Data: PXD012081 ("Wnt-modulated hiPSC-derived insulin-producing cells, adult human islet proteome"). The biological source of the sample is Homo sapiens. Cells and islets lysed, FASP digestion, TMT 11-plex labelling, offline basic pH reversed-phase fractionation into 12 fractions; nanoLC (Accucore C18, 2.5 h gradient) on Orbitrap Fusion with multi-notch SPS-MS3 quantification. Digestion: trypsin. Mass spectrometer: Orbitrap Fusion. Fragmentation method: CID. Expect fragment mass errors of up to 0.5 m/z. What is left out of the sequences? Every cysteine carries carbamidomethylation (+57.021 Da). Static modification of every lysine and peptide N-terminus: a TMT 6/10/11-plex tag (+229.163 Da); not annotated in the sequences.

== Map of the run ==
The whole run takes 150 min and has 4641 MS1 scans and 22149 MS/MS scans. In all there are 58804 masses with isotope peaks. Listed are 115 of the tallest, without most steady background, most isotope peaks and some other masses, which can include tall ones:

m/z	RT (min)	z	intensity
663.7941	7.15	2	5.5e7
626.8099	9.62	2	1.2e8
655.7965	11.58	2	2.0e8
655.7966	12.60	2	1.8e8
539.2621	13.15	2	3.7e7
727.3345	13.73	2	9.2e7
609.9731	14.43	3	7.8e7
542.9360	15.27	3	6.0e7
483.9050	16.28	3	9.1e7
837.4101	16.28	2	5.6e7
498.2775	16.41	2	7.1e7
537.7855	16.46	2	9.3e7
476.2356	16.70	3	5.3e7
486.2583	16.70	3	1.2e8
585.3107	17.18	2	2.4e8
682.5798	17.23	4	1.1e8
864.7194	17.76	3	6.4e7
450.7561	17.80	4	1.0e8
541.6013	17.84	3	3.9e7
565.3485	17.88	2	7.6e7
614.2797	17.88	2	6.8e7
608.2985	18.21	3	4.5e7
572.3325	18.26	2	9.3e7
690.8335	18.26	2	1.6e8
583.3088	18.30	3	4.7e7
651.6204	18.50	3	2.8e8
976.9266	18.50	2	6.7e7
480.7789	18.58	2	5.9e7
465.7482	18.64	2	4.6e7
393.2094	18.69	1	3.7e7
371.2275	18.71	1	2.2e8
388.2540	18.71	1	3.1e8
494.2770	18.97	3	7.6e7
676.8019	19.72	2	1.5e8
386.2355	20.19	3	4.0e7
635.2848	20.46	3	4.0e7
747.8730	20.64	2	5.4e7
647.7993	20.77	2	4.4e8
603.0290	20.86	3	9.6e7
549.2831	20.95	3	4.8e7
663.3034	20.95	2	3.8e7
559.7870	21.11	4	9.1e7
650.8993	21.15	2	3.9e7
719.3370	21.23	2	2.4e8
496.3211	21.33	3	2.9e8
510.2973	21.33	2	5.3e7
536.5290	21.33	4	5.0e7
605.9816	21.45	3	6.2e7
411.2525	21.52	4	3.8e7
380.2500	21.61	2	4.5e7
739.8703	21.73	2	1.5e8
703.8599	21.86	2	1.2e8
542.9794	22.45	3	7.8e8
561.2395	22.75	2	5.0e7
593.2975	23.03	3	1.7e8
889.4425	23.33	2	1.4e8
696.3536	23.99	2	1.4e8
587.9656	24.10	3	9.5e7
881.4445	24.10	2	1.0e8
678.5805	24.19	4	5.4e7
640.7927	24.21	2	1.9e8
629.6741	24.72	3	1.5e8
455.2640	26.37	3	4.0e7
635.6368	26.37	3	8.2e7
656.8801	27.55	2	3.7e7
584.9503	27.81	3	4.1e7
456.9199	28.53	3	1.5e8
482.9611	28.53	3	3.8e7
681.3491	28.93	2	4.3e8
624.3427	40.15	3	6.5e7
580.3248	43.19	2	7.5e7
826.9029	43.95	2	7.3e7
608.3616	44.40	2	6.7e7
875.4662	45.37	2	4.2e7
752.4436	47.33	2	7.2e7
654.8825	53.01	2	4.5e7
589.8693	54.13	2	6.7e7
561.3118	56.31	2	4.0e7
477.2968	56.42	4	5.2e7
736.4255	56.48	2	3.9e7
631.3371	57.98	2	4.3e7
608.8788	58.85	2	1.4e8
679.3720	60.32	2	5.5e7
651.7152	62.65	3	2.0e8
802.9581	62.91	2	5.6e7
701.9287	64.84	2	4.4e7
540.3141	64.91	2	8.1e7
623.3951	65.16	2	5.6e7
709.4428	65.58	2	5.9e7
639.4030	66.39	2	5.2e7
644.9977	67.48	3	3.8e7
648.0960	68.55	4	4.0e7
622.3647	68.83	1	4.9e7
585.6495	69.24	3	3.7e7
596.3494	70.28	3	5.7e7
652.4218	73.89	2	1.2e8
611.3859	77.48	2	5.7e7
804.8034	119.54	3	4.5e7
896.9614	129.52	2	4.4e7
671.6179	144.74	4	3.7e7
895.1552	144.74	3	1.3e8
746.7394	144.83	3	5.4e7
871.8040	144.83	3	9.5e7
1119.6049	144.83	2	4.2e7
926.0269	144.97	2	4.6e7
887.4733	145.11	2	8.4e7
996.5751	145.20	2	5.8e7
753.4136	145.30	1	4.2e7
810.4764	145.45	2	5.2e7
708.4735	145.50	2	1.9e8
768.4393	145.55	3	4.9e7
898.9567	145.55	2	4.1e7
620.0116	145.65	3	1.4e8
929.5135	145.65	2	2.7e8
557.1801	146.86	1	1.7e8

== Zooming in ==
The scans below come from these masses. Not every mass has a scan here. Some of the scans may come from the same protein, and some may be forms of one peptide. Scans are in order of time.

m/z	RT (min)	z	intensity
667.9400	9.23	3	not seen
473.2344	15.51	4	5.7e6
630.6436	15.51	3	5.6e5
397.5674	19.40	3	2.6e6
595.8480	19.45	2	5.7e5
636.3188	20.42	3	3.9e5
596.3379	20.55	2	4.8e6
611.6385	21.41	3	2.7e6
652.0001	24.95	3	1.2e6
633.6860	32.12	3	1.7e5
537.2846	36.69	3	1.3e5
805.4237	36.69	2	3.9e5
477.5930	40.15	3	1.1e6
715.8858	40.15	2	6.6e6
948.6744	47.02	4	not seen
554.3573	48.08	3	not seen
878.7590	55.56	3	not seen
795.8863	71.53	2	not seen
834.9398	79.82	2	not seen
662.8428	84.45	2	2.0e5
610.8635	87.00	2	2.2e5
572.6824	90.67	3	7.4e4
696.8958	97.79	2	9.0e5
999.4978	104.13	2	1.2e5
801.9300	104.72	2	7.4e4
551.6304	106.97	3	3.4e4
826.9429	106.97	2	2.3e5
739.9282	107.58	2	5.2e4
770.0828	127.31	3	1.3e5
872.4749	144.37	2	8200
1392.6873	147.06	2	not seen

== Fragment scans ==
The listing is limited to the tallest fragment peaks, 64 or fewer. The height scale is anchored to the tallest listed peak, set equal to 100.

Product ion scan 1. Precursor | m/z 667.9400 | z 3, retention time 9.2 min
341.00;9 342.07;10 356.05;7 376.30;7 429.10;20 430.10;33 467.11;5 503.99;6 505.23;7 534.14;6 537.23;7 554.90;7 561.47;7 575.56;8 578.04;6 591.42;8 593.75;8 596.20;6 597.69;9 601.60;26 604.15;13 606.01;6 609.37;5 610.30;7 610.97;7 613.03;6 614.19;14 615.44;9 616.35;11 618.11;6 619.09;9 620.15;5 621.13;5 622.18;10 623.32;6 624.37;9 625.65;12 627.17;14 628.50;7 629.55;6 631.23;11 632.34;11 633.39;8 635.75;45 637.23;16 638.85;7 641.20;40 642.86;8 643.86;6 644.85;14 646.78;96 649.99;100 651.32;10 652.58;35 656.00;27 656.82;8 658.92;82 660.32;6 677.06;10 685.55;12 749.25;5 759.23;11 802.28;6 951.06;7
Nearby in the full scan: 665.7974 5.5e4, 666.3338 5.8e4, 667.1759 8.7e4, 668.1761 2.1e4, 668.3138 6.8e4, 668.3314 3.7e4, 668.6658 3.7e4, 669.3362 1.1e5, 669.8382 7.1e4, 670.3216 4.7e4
Interpretation: CDCAGTGYEGTHCER (90%)
From: Protein crumbs homolog 2 (CRB2, Q5IJ48)
Explained peaks: b2 = 505.23, y9^2 = 554.90, b9^2 = 622.18, a3 = 637.23, y13^2 = 749.25, y6 = 759.23

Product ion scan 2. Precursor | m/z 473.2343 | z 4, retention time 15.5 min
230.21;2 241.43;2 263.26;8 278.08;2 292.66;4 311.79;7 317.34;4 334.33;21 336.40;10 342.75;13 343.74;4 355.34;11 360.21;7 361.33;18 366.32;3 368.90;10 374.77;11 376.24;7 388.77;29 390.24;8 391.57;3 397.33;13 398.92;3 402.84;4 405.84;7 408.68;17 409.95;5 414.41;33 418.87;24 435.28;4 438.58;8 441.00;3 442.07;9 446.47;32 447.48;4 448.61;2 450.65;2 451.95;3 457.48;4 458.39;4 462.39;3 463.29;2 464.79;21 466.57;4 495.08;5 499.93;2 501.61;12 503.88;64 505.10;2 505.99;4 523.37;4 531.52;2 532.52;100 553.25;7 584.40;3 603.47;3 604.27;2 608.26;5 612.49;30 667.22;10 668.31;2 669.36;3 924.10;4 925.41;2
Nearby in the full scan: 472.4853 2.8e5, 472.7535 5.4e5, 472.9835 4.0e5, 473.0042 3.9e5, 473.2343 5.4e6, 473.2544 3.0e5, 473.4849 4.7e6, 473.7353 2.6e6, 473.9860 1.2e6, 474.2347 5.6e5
Interpretation: CYNCGGLDHHAK (99%)
From: Protein lin-28 homolog B (LIN28B, Q6ZN17) (or a close relative)
Explained peaks: b3^2 = 334.33, y7^3 = 336.40, y8^3 = 355.34, y4^2 = 361.33, y1 = 376.24, b1 = 390.24, y9^3 = 408.68, b4^2 = 414.41, y5^2 = 418.87, y10^3 = 446.47, y7^2 = 503.88, y8^2 = 532.52, b2 = 553.25, y3 = 584.40, y9^2 = 612.49, b3 = 667.22, b3 iso1 = 668.31, y10^2 = 669.36

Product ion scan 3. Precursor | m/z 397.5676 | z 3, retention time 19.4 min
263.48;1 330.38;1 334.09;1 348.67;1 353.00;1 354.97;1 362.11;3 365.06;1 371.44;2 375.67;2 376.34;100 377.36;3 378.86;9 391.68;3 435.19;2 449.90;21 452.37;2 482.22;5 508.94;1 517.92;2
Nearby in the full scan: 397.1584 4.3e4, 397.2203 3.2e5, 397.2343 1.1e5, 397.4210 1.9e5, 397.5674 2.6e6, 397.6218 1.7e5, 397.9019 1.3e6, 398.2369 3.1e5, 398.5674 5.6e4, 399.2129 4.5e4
Interpretation: RAIADM[Oxidation]LR (90%)
From: Talin-1 (TLN1, Q9Y490)
Explained peaks: b5^2 = 378.86, precursor-H2O^3 = 391.68, b6^2 = 452.37

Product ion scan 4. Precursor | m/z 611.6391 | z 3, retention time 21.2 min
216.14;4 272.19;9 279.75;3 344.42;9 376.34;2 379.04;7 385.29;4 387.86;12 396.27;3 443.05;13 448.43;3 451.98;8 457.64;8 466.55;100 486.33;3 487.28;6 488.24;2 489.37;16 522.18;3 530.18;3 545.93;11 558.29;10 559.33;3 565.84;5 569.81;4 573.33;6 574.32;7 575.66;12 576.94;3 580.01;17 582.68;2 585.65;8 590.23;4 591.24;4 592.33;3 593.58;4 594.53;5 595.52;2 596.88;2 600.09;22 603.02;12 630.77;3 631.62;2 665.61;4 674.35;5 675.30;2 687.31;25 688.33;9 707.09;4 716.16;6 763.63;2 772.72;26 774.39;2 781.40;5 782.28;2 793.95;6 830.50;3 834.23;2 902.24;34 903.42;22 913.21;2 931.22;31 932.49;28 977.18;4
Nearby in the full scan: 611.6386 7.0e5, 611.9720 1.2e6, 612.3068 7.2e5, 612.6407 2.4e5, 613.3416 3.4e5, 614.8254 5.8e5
Interpretation: QEAESQPCTSTLPR (99%)
From: Protein lin-28 homolog B (LIN28B, Q6ZN17)
Explained peaks: y2 = 272.19, y3 = 385.29, b5^2 = 387.86, y8^2 = 466.55, y4 = 486.33, b2 = 487.28, b2 iso1 = 488.24, b3 = 558.29, b3 iso1 = 559.33, y5 = 573.33, b9^2 = 630.77, b4 = 687.31, b4 iso1 = 688.33, b5 = 774.39, b12^2 = 781.40, b6 = 902.24, b6 iso1 = 903.42

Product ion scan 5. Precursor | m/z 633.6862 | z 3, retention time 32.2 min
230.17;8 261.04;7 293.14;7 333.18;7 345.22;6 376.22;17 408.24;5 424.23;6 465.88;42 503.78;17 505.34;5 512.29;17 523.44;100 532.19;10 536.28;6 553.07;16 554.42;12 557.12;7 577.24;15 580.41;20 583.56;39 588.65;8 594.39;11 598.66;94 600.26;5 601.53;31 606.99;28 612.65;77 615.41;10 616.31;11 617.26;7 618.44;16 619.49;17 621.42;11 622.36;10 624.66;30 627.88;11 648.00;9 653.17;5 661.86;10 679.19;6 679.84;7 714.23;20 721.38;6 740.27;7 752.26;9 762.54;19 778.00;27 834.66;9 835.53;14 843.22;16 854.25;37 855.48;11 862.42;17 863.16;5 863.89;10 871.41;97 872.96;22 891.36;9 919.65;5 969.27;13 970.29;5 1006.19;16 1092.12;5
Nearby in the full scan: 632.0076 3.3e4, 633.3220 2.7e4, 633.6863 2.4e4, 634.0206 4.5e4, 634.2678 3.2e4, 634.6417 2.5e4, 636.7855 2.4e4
Interpretation: DIKDDNYSNK (99%)
From: Mitochondrial ribonuclease P catalytic subunit (PRORP, O15091)
Explained peaks: b1 = 345.22, y1 = 376.22, b3^2 = 408.24, b4^2 = 465.88, b5^2 = 523.44, y3 = 577.24, b6^2 = 580.41, precursor-H2O^3 = 627.88, b7^2 = 661.86, y8^2 = 721.38, y4 = 740.27, b9^2 = 762.54, y9^2 = 778.00, y5 = 854.25, y6 = 969.27, y6 iso1 = 970.29

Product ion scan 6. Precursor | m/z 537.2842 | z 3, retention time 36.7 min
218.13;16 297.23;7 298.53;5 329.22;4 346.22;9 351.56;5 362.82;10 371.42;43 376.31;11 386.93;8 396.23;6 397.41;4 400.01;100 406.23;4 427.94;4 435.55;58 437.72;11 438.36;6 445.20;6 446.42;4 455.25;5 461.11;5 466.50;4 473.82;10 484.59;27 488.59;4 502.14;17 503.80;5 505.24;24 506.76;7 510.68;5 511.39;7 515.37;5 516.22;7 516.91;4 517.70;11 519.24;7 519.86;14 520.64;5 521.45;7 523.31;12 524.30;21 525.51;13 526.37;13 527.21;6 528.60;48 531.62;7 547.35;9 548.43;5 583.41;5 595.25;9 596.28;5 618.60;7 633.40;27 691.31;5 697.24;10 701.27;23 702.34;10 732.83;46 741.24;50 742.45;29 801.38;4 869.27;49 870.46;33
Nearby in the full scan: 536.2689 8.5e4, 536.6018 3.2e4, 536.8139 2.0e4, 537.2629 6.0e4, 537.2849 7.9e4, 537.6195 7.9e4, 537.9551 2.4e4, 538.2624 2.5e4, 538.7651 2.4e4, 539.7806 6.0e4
Interpretation: EVQDPAPAQVQAQ (90%)
From: Isoform 4 of Large ribosomal subunit protein mL43 (MRPL43, Q8N983-4)
Explained peaks: y2 = 218.13, y3 = 346.22, b6^2 = 435.55, y4 = 445.20, b8^2 = 519.24, b9^2 = 583.41, b11^2 = 697.24, b4 = 701.27, b4 iso1 = 702.34, b12^2 = 732.83, y7 = 741.24, b6 = 869.27, b6 iso1 = 870.46

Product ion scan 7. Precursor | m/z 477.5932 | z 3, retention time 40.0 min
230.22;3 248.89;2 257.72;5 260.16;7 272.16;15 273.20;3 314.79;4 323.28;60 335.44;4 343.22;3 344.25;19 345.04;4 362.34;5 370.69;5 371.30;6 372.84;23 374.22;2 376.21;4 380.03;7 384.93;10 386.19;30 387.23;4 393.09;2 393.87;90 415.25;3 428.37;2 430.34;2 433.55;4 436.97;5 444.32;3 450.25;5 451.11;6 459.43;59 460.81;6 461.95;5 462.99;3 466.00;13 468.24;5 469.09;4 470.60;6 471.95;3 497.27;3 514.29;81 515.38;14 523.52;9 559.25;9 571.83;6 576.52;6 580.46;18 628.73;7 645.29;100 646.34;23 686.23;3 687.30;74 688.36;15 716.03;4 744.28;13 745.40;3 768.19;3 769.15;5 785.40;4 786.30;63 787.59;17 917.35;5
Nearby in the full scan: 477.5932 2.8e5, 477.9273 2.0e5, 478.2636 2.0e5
Interpretation: LTDQVMQNPR (99%)
From: Nucleosome assembly protein 1-like 4 (NAP1L4, Q99733)
Explained peaks: y2 = 272.16, y5^2 = 323.28, b1 = 343.22, b4^2 = 344.25, y6^2 = 372.84, b5-H2O^2 = 384.93, y3 = 386.19, y3 iso1 = 387.23, b5^2 = 393.87, b2 = 444.32, b6^2 = 459.43, y4 = 514.29, y4 iso1 = 515.38, b7^2 = 523.52, b3 = 559.25, b8^2 = 580.46, y5 = 645.29, y5 iso1 = 646.34, b4 = 687.30, b4 iso1 = 688.36, y6 = 744.28, y6 iso1 = 745.40, b5 = 786.30

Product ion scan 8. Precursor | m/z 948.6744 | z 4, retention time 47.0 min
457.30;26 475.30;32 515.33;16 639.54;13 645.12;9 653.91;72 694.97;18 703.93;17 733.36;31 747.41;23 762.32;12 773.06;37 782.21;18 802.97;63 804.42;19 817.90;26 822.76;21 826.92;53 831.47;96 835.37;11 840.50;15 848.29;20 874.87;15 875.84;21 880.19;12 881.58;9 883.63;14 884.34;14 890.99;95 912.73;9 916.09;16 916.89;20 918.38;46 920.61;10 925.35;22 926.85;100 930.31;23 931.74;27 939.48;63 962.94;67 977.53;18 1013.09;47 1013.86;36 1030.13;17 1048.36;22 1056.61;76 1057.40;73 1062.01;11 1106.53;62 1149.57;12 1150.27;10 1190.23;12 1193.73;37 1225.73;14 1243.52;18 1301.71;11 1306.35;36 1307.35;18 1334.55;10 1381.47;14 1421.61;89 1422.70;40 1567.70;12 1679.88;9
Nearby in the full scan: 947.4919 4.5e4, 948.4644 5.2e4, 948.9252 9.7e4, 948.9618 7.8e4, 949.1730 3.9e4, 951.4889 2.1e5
Interpretation: SETSVANGSQSESSVSTPSASFEPNNTCENSQSR (90%)
From: UBX domain-containing protein 4 (UBXN4, Q92575)
Explained peaks: y11^2 = 653.91, b12^2 = 703.93, b5 = 733.36, b13^2 = 747.41, b6 = 804.42, y14^2 = 835.37, b15^2 = 840.50, y7 = 880.19, b7 = 918.38, b17-H2O^2 = 925.35, y17^2 = 962.94, y18^2 = 1013.09, y19^2 = 1056.61, b20^2 = 1062.01, y20^2 = 1106.53, y21^2 = 1150.27, y22^2 = 1193.73, b23^2 = 1243.52, y24^2 = 1301.71, y11 = 1306.35, y11 iso1 = 1307.35, b15 = 1679.88

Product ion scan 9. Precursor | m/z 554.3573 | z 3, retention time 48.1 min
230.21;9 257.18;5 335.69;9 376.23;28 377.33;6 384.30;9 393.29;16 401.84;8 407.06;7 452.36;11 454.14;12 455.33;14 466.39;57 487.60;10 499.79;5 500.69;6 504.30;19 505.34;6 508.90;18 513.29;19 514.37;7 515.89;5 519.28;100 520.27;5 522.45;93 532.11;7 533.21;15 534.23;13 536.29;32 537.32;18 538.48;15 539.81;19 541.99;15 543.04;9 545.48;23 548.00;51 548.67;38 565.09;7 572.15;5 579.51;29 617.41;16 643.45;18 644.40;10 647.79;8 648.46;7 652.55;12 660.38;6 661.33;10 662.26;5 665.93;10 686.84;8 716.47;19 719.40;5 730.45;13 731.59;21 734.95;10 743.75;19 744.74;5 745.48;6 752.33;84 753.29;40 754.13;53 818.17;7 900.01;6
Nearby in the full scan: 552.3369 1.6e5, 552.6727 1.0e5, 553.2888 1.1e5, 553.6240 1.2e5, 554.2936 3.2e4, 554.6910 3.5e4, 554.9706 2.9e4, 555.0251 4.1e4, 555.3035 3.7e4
Interpretation: TKNELLQK (99%)
From: Mediator of RNA polymerase II transcription subunit 9 (MED9, Q9NWA0)
Explained peaks: y1 = 376.23, y1 iso1 = 377.33, b3^2 = 401.84, b4^2 = 466.39, y6^2 = 487.60, y2 = 504.30, y2 iso1 = 505.34, precursor-H2O^3 = 548.67, b6^2 = 579.51, y3 = 617.41, b7^2 = 643.45, a2 = 660.38, y7^2 = 665.93, y4 = 730.45

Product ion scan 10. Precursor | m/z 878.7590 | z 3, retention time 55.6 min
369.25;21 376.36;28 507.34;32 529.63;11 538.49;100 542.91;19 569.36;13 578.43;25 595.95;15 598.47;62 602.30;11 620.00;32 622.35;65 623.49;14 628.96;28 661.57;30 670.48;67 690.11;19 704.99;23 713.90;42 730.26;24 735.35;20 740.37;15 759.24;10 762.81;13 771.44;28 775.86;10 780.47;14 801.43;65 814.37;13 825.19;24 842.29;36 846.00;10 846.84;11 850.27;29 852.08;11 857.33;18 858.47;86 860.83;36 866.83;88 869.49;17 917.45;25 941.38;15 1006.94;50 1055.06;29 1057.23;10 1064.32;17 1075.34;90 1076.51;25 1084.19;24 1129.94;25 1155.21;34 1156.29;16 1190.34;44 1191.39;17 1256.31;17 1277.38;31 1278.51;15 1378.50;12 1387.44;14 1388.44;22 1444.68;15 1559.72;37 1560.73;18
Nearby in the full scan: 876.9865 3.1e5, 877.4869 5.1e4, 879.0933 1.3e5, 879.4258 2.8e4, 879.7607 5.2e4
Interpretation: EENQAGPEATTSDPQDLDMK (99%)
From: Paralemmin-1 (PALM, O75781)
Explained peaks: y1 = 376.36, y2 = 507.34, y7^2 = 538.49, y8^2 = 595.95, b3 = 602.30, b10-H2O^2 = 620.00, y3 = 622.35, y3 iso1 = 623.49, b10^2 = 628.96, b11-H2O^2 = 670.48, y10^2 = 690.11, b12-H2O^2 = 713.90, b4 = 730.26, y4 = 735.35, y11^2 = 740.37, b13-H2O^2 = 771.44, y12^2 = 775.86, b13^2 = 780.47, b5 = 801.43, y5 = 850.27, b6 = 858.47, y15^2 = 917.45, b16-H2O^2 = 941.38, b17^2 = 1006.94, y7 = 1075.34, y7 iso1 = 1076.51, y8 = 1190.34, y8 iso1 = 1191.39, y9 = 1277.38, y9 iso1 = 1278.51, y10 = 1378.50, b12 = 1444.68, b13 = 1559.72, b13 iso1 = 1560.73

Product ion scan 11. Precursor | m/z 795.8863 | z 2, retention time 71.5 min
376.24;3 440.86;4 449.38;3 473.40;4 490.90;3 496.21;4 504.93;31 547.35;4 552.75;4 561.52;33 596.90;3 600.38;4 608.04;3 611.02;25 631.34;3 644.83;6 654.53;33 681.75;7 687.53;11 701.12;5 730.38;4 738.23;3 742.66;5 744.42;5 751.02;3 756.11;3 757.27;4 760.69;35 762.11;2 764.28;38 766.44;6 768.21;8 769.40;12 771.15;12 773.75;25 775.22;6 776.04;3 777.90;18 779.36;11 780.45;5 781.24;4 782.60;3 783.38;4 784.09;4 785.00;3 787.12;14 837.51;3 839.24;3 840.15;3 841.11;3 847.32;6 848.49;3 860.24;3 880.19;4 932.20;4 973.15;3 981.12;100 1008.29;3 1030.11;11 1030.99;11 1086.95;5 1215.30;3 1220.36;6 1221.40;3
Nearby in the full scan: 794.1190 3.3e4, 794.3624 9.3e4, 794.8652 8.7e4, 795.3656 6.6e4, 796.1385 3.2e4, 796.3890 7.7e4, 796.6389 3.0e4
Interpretation: unassigned

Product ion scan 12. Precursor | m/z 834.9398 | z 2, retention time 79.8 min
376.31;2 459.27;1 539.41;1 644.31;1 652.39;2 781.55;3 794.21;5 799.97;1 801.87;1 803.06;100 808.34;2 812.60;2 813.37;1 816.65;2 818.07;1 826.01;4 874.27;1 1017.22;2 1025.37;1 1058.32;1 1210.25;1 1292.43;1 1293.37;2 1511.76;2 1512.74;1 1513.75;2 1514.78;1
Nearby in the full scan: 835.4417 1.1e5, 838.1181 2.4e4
Interpretation: M[Oxidation]SFYNELYK (90%)
From: Nucleoporin NUP188 (NUP188, Q5SRE5)
Explained peaks: y1 = 376.31, y3 = 652.39, y4 = 781.55, precursor-H2O^2 = 826.01

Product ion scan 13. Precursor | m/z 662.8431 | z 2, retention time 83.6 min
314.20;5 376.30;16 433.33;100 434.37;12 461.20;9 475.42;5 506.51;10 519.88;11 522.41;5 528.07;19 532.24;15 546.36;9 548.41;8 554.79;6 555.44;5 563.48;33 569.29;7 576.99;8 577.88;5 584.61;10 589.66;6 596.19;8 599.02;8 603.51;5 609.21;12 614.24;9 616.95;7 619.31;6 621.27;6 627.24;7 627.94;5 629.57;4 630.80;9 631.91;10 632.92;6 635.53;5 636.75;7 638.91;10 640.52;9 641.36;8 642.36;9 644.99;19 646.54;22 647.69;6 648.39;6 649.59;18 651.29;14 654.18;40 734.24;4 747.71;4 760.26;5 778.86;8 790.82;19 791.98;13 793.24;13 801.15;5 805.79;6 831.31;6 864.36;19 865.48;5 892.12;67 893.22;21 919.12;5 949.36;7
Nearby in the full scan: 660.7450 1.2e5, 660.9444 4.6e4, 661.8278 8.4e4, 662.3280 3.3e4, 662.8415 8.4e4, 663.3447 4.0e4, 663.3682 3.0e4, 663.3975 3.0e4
Interpretation: unassigned

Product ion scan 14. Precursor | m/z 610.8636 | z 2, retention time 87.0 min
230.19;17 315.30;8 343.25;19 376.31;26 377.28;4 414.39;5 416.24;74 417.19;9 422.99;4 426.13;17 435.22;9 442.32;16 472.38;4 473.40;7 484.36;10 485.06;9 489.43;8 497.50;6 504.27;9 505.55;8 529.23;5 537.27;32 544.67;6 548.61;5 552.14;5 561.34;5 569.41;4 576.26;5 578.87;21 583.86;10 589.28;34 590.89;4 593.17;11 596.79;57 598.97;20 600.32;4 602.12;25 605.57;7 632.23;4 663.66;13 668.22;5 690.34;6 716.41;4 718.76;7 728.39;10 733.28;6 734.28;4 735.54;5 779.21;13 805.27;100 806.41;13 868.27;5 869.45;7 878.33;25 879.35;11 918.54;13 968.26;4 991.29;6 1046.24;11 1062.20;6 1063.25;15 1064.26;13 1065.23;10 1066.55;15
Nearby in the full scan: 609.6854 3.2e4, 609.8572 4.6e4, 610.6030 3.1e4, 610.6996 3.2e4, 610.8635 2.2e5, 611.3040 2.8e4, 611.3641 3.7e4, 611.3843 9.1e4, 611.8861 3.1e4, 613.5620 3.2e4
Interpretation: LVFTDLQR (99%)
From: One cut domain family member 2 (ONECUT2, O95948) (or a close relative)
Explained peaks: a1 = 315.30, b1 = 343.25, a2 = 414.39, y3 = 416.24, y3 iso1 = 417.19, b2 = 442.32, a3 = 561.34, b3 = 589.28, y5 = 632.23, b4 = 690.34, y6 = 779.21, b5 = 805.27, b5 iso1 = 806.41, y7 = 878.33, y7 iso1 = 879.35, b6 = 918.54

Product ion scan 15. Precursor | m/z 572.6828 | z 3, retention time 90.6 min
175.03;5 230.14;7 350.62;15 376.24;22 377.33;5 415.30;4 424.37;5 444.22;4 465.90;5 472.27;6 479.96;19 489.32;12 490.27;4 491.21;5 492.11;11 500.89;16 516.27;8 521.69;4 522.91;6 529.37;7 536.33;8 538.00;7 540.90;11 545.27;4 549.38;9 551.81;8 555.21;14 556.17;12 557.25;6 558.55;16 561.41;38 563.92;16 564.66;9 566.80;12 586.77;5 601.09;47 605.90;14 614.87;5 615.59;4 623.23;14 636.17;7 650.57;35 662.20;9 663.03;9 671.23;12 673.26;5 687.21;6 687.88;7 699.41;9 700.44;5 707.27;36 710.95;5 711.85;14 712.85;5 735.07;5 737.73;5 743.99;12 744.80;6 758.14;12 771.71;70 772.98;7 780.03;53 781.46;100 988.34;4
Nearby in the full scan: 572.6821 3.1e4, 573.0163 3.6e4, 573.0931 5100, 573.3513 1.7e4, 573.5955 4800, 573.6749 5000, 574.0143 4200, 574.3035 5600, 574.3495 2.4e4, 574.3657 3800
Interpretation: LEKEIEVLER (99%)
From: Paralemmin-1 (PALM, O75781)
Explained peaks: y1 = 175.03, b3^2 = 415.30, b2 = 472.27, b4^2 = 479.96, y4 = 516.27, b5^2 = 536.33, precursor-H2O^3 = 566.80, b6^2 = 601.09, y8^2 = 623.23, b7^2 = 650.57, b8^2 = 707.27, b9^2 = 771.71

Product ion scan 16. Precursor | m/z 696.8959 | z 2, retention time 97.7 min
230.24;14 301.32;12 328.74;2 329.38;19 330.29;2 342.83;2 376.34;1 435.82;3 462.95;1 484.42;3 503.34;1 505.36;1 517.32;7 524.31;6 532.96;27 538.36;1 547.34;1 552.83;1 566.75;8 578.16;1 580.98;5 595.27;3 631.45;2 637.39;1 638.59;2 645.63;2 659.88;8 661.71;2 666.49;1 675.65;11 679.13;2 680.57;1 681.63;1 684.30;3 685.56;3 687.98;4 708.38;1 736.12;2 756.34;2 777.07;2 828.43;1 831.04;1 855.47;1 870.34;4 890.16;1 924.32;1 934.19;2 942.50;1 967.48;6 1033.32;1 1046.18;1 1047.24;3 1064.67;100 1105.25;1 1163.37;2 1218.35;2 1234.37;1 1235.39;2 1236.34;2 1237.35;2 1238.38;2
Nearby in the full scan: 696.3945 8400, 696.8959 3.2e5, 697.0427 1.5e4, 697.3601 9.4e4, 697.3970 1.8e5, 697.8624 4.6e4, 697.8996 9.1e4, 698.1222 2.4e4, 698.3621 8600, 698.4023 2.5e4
Interpretation: VPPNAFSYLR (99%)
From: Leucine-rich repeat transmembrane protein FLRT3 (FLRT3, Q9NZU0)
Explained peaks: a1 = 301.32, b1 = 329.38, y7^2 = 435.82, y8^2 = 484.42, y9^2 = 532.96, y5 = 685.56, precursor-H2O^2 = 687.98, y8 = 967.48, y9 = 1064.67

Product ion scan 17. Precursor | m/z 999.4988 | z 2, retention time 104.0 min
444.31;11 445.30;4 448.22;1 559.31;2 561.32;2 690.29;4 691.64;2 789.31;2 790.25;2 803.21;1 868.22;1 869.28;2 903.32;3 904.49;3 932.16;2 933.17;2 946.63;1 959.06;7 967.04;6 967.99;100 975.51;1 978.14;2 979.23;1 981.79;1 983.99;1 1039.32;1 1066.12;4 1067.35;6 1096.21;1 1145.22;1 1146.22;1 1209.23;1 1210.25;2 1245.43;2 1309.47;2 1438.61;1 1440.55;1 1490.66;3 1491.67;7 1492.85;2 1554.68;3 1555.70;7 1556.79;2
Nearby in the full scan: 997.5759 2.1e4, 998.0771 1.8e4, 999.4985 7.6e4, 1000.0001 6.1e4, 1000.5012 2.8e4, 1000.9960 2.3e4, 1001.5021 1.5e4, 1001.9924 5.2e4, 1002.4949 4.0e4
Interpretation: SMLEVNYPM[Oxidation]EN[Deamidated]GIVR (75%); or SMLEVNYP[Oxidation]MEN[Deamidated]GIVR (5%)
These differ only in where the modification sits.
From: Actin-related protein 2 (ACTR2, P61160), if the peptide is right
Explained peaks (best match): y4 = 444.31, y4 iso1 = 445.30, b4 = 690.29, b5 = 789.31, b6 = 903.32, y8 = 932.16, b11 = 1554.68

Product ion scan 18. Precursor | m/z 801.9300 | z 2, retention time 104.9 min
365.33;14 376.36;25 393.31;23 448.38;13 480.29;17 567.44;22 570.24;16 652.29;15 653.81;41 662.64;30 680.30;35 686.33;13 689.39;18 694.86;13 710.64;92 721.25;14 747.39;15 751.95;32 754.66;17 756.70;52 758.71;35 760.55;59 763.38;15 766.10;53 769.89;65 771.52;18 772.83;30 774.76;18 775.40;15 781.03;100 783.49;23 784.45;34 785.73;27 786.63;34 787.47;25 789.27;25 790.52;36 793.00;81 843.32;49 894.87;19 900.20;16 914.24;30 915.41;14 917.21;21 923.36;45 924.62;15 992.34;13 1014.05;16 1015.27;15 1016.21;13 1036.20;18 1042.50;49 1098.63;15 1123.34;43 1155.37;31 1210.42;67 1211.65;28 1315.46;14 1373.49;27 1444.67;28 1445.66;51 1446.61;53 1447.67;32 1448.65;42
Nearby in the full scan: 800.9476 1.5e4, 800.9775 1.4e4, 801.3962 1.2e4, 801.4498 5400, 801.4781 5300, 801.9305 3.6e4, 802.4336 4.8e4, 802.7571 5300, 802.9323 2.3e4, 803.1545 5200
Interpretation: YSSLYAQLCLR (99%)
From: Eukaryotic translation initiation factor 4 gamma 2 (EIF4G2, P78344)
Explained peaks: a1 = 365.33, b1 = 393.31, b2 = 480.29, b3 = 567.44, a4 = 652.29, b4 = 680.30, y5 = 689.39, y6 = 760.55, precursor-H2O^2 = 793.00, b5 = 843.32, b6 = 914.24, b6 iso1 = 915.41, y7 = 923.36, b7 = 1042.50, y9 = 1123.34, b8 = 1155.37, y10 = 1210.42, b9 = 1315.46

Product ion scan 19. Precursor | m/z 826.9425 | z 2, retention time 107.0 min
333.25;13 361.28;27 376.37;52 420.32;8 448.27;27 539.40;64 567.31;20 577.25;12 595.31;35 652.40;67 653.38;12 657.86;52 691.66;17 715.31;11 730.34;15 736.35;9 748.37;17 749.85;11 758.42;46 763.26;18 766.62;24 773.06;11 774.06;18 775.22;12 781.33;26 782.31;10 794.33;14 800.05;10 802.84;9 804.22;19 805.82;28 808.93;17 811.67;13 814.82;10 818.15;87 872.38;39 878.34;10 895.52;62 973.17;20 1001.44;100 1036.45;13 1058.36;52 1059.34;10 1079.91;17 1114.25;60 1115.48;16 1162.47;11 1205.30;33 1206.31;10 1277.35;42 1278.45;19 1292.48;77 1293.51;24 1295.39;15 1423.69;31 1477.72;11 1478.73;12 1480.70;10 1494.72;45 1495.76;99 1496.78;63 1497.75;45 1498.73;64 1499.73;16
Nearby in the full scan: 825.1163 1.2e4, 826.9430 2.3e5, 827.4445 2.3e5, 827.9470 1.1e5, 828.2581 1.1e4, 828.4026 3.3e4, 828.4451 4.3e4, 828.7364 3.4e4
Relative to scan 12, this peptide measures about 15.99 Da lighter. Shared peaks include that scan's y1, y3 and y4.
Interpretation: MSFYNELYK (99%)
From: Nucleoporin NUP188 (NUP188, Q5SRE5)
Explained peaks: a1 = 333.25, b1 = 361.28, y1 = 376.37, a2 = 420.32, b2 = 448.27, y2 = 539.40, a3 = 567.31, b3-H2O = 577.25, b3 = 595.31, y3 = 652.40, y3 iso1 = 653.38, b4 = 758.42, y4 = 781.33, y4 iso1 = 782.31, precursor-H2O^2 = 818.15, b5 = 872.38, y5 = 895.52, b6 = 1001.44, y6 = 1058.36, y6 iso1 = 1059.34, y7 = 1205.30, y7 iso1 = 1206.31, b8 = 1277.35, b8 iso1 = 1278.45, y8 = 1292.48, y8 iso1 = 1293.51

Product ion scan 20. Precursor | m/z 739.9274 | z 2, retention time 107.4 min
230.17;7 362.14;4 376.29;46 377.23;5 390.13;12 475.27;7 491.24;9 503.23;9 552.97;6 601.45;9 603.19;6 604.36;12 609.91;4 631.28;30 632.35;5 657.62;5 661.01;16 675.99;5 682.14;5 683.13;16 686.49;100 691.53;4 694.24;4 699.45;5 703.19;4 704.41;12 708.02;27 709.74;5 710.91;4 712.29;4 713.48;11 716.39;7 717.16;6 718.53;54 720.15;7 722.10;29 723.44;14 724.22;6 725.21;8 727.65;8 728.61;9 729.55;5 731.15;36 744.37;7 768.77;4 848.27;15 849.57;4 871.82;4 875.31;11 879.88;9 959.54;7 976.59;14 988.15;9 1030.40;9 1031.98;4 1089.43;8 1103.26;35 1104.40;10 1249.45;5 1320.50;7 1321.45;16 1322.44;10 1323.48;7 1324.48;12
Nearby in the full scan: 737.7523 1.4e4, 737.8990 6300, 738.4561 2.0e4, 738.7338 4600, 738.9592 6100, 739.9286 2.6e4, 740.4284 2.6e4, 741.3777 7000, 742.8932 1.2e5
Interpretation: CLQIMLDK (99%)
From: E3 SUMO-protein ligase ZNF451 (ZNF451, Q9Y4E5)
Explained peaks: a1 = 362.14, y1 = 376.29, y1 iso1 = 377.23, b1 = 390.13, a2 = 475.27, y2 = 491.24, b2 = 503.23, a3 = 603.19, y3 = 604.36, b3 = 631.28, b3 iso1 = 632.35, a4 = 716.39, precursor-H2O^2 = 731.15, b4 = 744.37, y5 = 848.27, b5 = 875.31, y6-NH3 = 959.54, y6 = 976.59, y7 = 1089.43, b7 = 1103.26, b7 iso1 = 1104.40

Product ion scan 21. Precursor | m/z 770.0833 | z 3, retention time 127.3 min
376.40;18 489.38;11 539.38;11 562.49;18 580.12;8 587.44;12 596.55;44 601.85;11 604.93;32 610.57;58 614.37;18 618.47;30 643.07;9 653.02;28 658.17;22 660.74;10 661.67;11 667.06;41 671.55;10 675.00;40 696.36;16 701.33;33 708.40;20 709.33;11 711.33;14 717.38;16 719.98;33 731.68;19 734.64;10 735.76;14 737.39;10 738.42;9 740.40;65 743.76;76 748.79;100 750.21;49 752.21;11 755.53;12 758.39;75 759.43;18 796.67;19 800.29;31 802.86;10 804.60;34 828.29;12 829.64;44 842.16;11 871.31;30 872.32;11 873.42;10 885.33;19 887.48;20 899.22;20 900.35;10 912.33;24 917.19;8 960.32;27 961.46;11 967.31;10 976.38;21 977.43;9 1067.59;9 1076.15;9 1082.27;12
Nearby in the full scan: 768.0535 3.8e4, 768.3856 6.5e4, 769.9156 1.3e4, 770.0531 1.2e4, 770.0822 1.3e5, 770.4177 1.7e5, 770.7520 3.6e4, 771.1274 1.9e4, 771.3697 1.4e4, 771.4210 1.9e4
Interpretation: GM[Oxidation]APN[Deamidated]GLPNHIMAPVWK (40%); or GMAP[Oxidation]N[Deamidated]GLPNHIMAPVWK (30%); or GMAPN[Deamidated]GLPNHIM[Oxidation]APVWK (20%)
These differ only in where the modification sits.
From: General transcription factor 3C polypeptide 2 (GTF3C2, Q8WUA4)
Explained peaks (best match): y1 = 376.40, y2 = 562.49, b10^2 = 618.47, b11^2 or y16^3 = 675.00, y10^2 = 711.33, b5 = 717.38, b12^2 or y4-H2O = 740.40, y4 = 758.39, y4 iso1 = 759.43, y12^2 = 796.67, y5 = 829.64, b7 = 887.48

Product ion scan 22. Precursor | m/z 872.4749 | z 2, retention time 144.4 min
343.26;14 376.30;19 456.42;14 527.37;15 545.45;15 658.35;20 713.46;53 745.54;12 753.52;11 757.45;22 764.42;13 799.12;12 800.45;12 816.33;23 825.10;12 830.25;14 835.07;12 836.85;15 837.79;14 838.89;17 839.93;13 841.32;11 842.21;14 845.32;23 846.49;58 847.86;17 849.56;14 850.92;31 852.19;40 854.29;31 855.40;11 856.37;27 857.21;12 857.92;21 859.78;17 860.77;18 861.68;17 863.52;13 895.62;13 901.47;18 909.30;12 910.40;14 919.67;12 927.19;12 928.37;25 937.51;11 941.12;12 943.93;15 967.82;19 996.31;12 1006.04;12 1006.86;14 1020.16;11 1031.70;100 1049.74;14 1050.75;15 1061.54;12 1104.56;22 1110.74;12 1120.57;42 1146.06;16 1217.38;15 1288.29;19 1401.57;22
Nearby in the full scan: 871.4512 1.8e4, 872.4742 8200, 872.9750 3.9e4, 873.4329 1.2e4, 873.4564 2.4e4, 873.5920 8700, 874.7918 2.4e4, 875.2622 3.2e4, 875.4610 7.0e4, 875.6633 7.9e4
Interpretation: LLAADSQPWGGPFR (99%)
From: Protein crumbs homolog 2 (CRB2, Q5IJ48)
Explained peaks: b1 = 343.26, b2 = 456.42, b3 = 527.37, b5 = 713.46, b6 = 800.45, y7 = 816.33, precursor-H2O^2 = 863.52, b7-H2O = 910.40, b7 = 928.37, y9 = 1031.70, y11 = 1217.38, y13 = 1401.57

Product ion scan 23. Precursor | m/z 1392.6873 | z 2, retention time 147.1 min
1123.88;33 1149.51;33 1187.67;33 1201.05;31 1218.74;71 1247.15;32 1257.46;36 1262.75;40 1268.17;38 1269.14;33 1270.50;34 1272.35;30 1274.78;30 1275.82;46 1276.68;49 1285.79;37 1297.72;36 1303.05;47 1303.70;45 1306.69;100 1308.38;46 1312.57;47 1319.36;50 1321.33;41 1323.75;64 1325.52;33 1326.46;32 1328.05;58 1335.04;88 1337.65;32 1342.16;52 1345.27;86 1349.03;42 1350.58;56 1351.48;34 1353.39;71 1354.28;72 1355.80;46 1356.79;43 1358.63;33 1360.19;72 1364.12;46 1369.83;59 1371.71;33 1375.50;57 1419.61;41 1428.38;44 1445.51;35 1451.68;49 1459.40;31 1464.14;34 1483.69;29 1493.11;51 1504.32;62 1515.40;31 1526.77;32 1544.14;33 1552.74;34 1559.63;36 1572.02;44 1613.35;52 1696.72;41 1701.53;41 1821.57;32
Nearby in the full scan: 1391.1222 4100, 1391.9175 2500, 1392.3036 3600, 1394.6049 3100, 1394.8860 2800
Interpretation: unknown

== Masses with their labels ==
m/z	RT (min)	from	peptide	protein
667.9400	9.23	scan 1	CDCAGTGYEGTHCER	CRB2
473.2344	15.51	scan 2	CYNCGGLDHHAK	LIN28B (or a close relative)
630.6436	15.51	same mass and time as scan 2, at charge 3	CYNCGGLDHHAK	LIN28B (or a close relative)
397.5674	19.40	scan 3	RAIADM[Oxidation]LR	TLN1
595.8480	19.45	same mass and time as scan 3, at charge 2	RAIADM[Oxidation]LR	TLN1
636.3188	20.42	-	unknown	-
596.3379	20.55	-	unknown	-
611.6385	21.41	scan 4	QEAESQPCTSTLPR	LIN28B
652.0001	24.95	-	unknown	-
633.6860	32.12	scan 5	DIKDDNYSNK	PRORP
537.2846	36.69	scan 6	EVQDPAPAQVQAQ	MRPL43
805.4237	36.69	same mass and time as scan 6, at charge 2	EVQDPAPAQVQAQ	MRPL43
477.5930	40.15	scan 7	LTDQVMQNPR	NAP1L4
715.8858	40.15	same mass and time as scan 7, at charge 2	LTDQVMQNPR	NAP1L4
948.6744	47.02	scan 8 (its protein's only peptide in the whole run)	SETSVANGSQSESSVSTPSASFEPNNTCENSQSR	UBXN4 (rests on one peptide)
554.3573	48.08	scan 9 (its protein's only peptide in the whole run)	TKNELLQK	MED9 (rests on one peptide)
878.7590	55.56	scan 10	EENQAGPEATTSDPQDLDMK	PALM
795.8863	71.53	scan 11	unknown	-
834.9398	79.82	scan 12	M[Oxidation]SFYNELYK	NUP188
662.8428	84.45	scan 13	unknown	-
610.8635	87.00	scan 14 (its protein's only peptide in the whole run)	LVFTDLQR	ONECUT2 (or a close relative) (rests on one peptide)
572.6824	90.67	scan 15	LEKEIEVLER	PALM
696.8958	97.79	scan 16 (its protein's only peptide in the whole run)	VPPNAFSYLR	FLRT3 (rests on one peptide)
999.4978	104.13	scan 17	SMLEVNYPM[Oxidation]EN[Deamidated]GIVR (uncertain)	ACTR2, if the peptide is right
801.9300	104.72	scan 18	YSSLYAQLCLR	EIF4G2
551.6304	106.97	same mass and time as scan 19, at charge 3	MSFYNELYK	NUP188
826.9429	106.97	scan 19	MSFYNELYK	NUP188
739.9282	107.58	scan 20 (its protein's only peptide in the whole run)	CLQIMLDK	ZNF451 (rests on one peptide)
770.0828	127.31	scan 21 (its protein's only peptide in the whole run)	GM[Oxidation]APN[Deamidated]GLPNHIMAPVWK (site uncertain)	GTF3C2 (rests on one peptide)
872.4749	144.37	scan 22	LLAADSQPWGGPFR	CRB2
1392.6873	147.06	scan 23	unknown	-

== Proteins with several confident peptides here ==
- Scans 1 and 22: 2 peptides of Protein crumbs homolog 2 (CRB2, Q5IJ48). These scans cover residues 208-222 and 751-764 of its 1285 residues.
- Scans 2 and 4: 2 peptides of Protein lin-28 homolog B (LIN28B, Q6ZN17). These scans cover residues 129-140 and 180-193 of its 250 residues. 1 of the peptides could also come from a close relative.
- Scans 10 and 15: 2 peptides of Paralemmin-1 (PALM, O75781). These scans cover residues 91-100 and 358-377 of its 387 residues.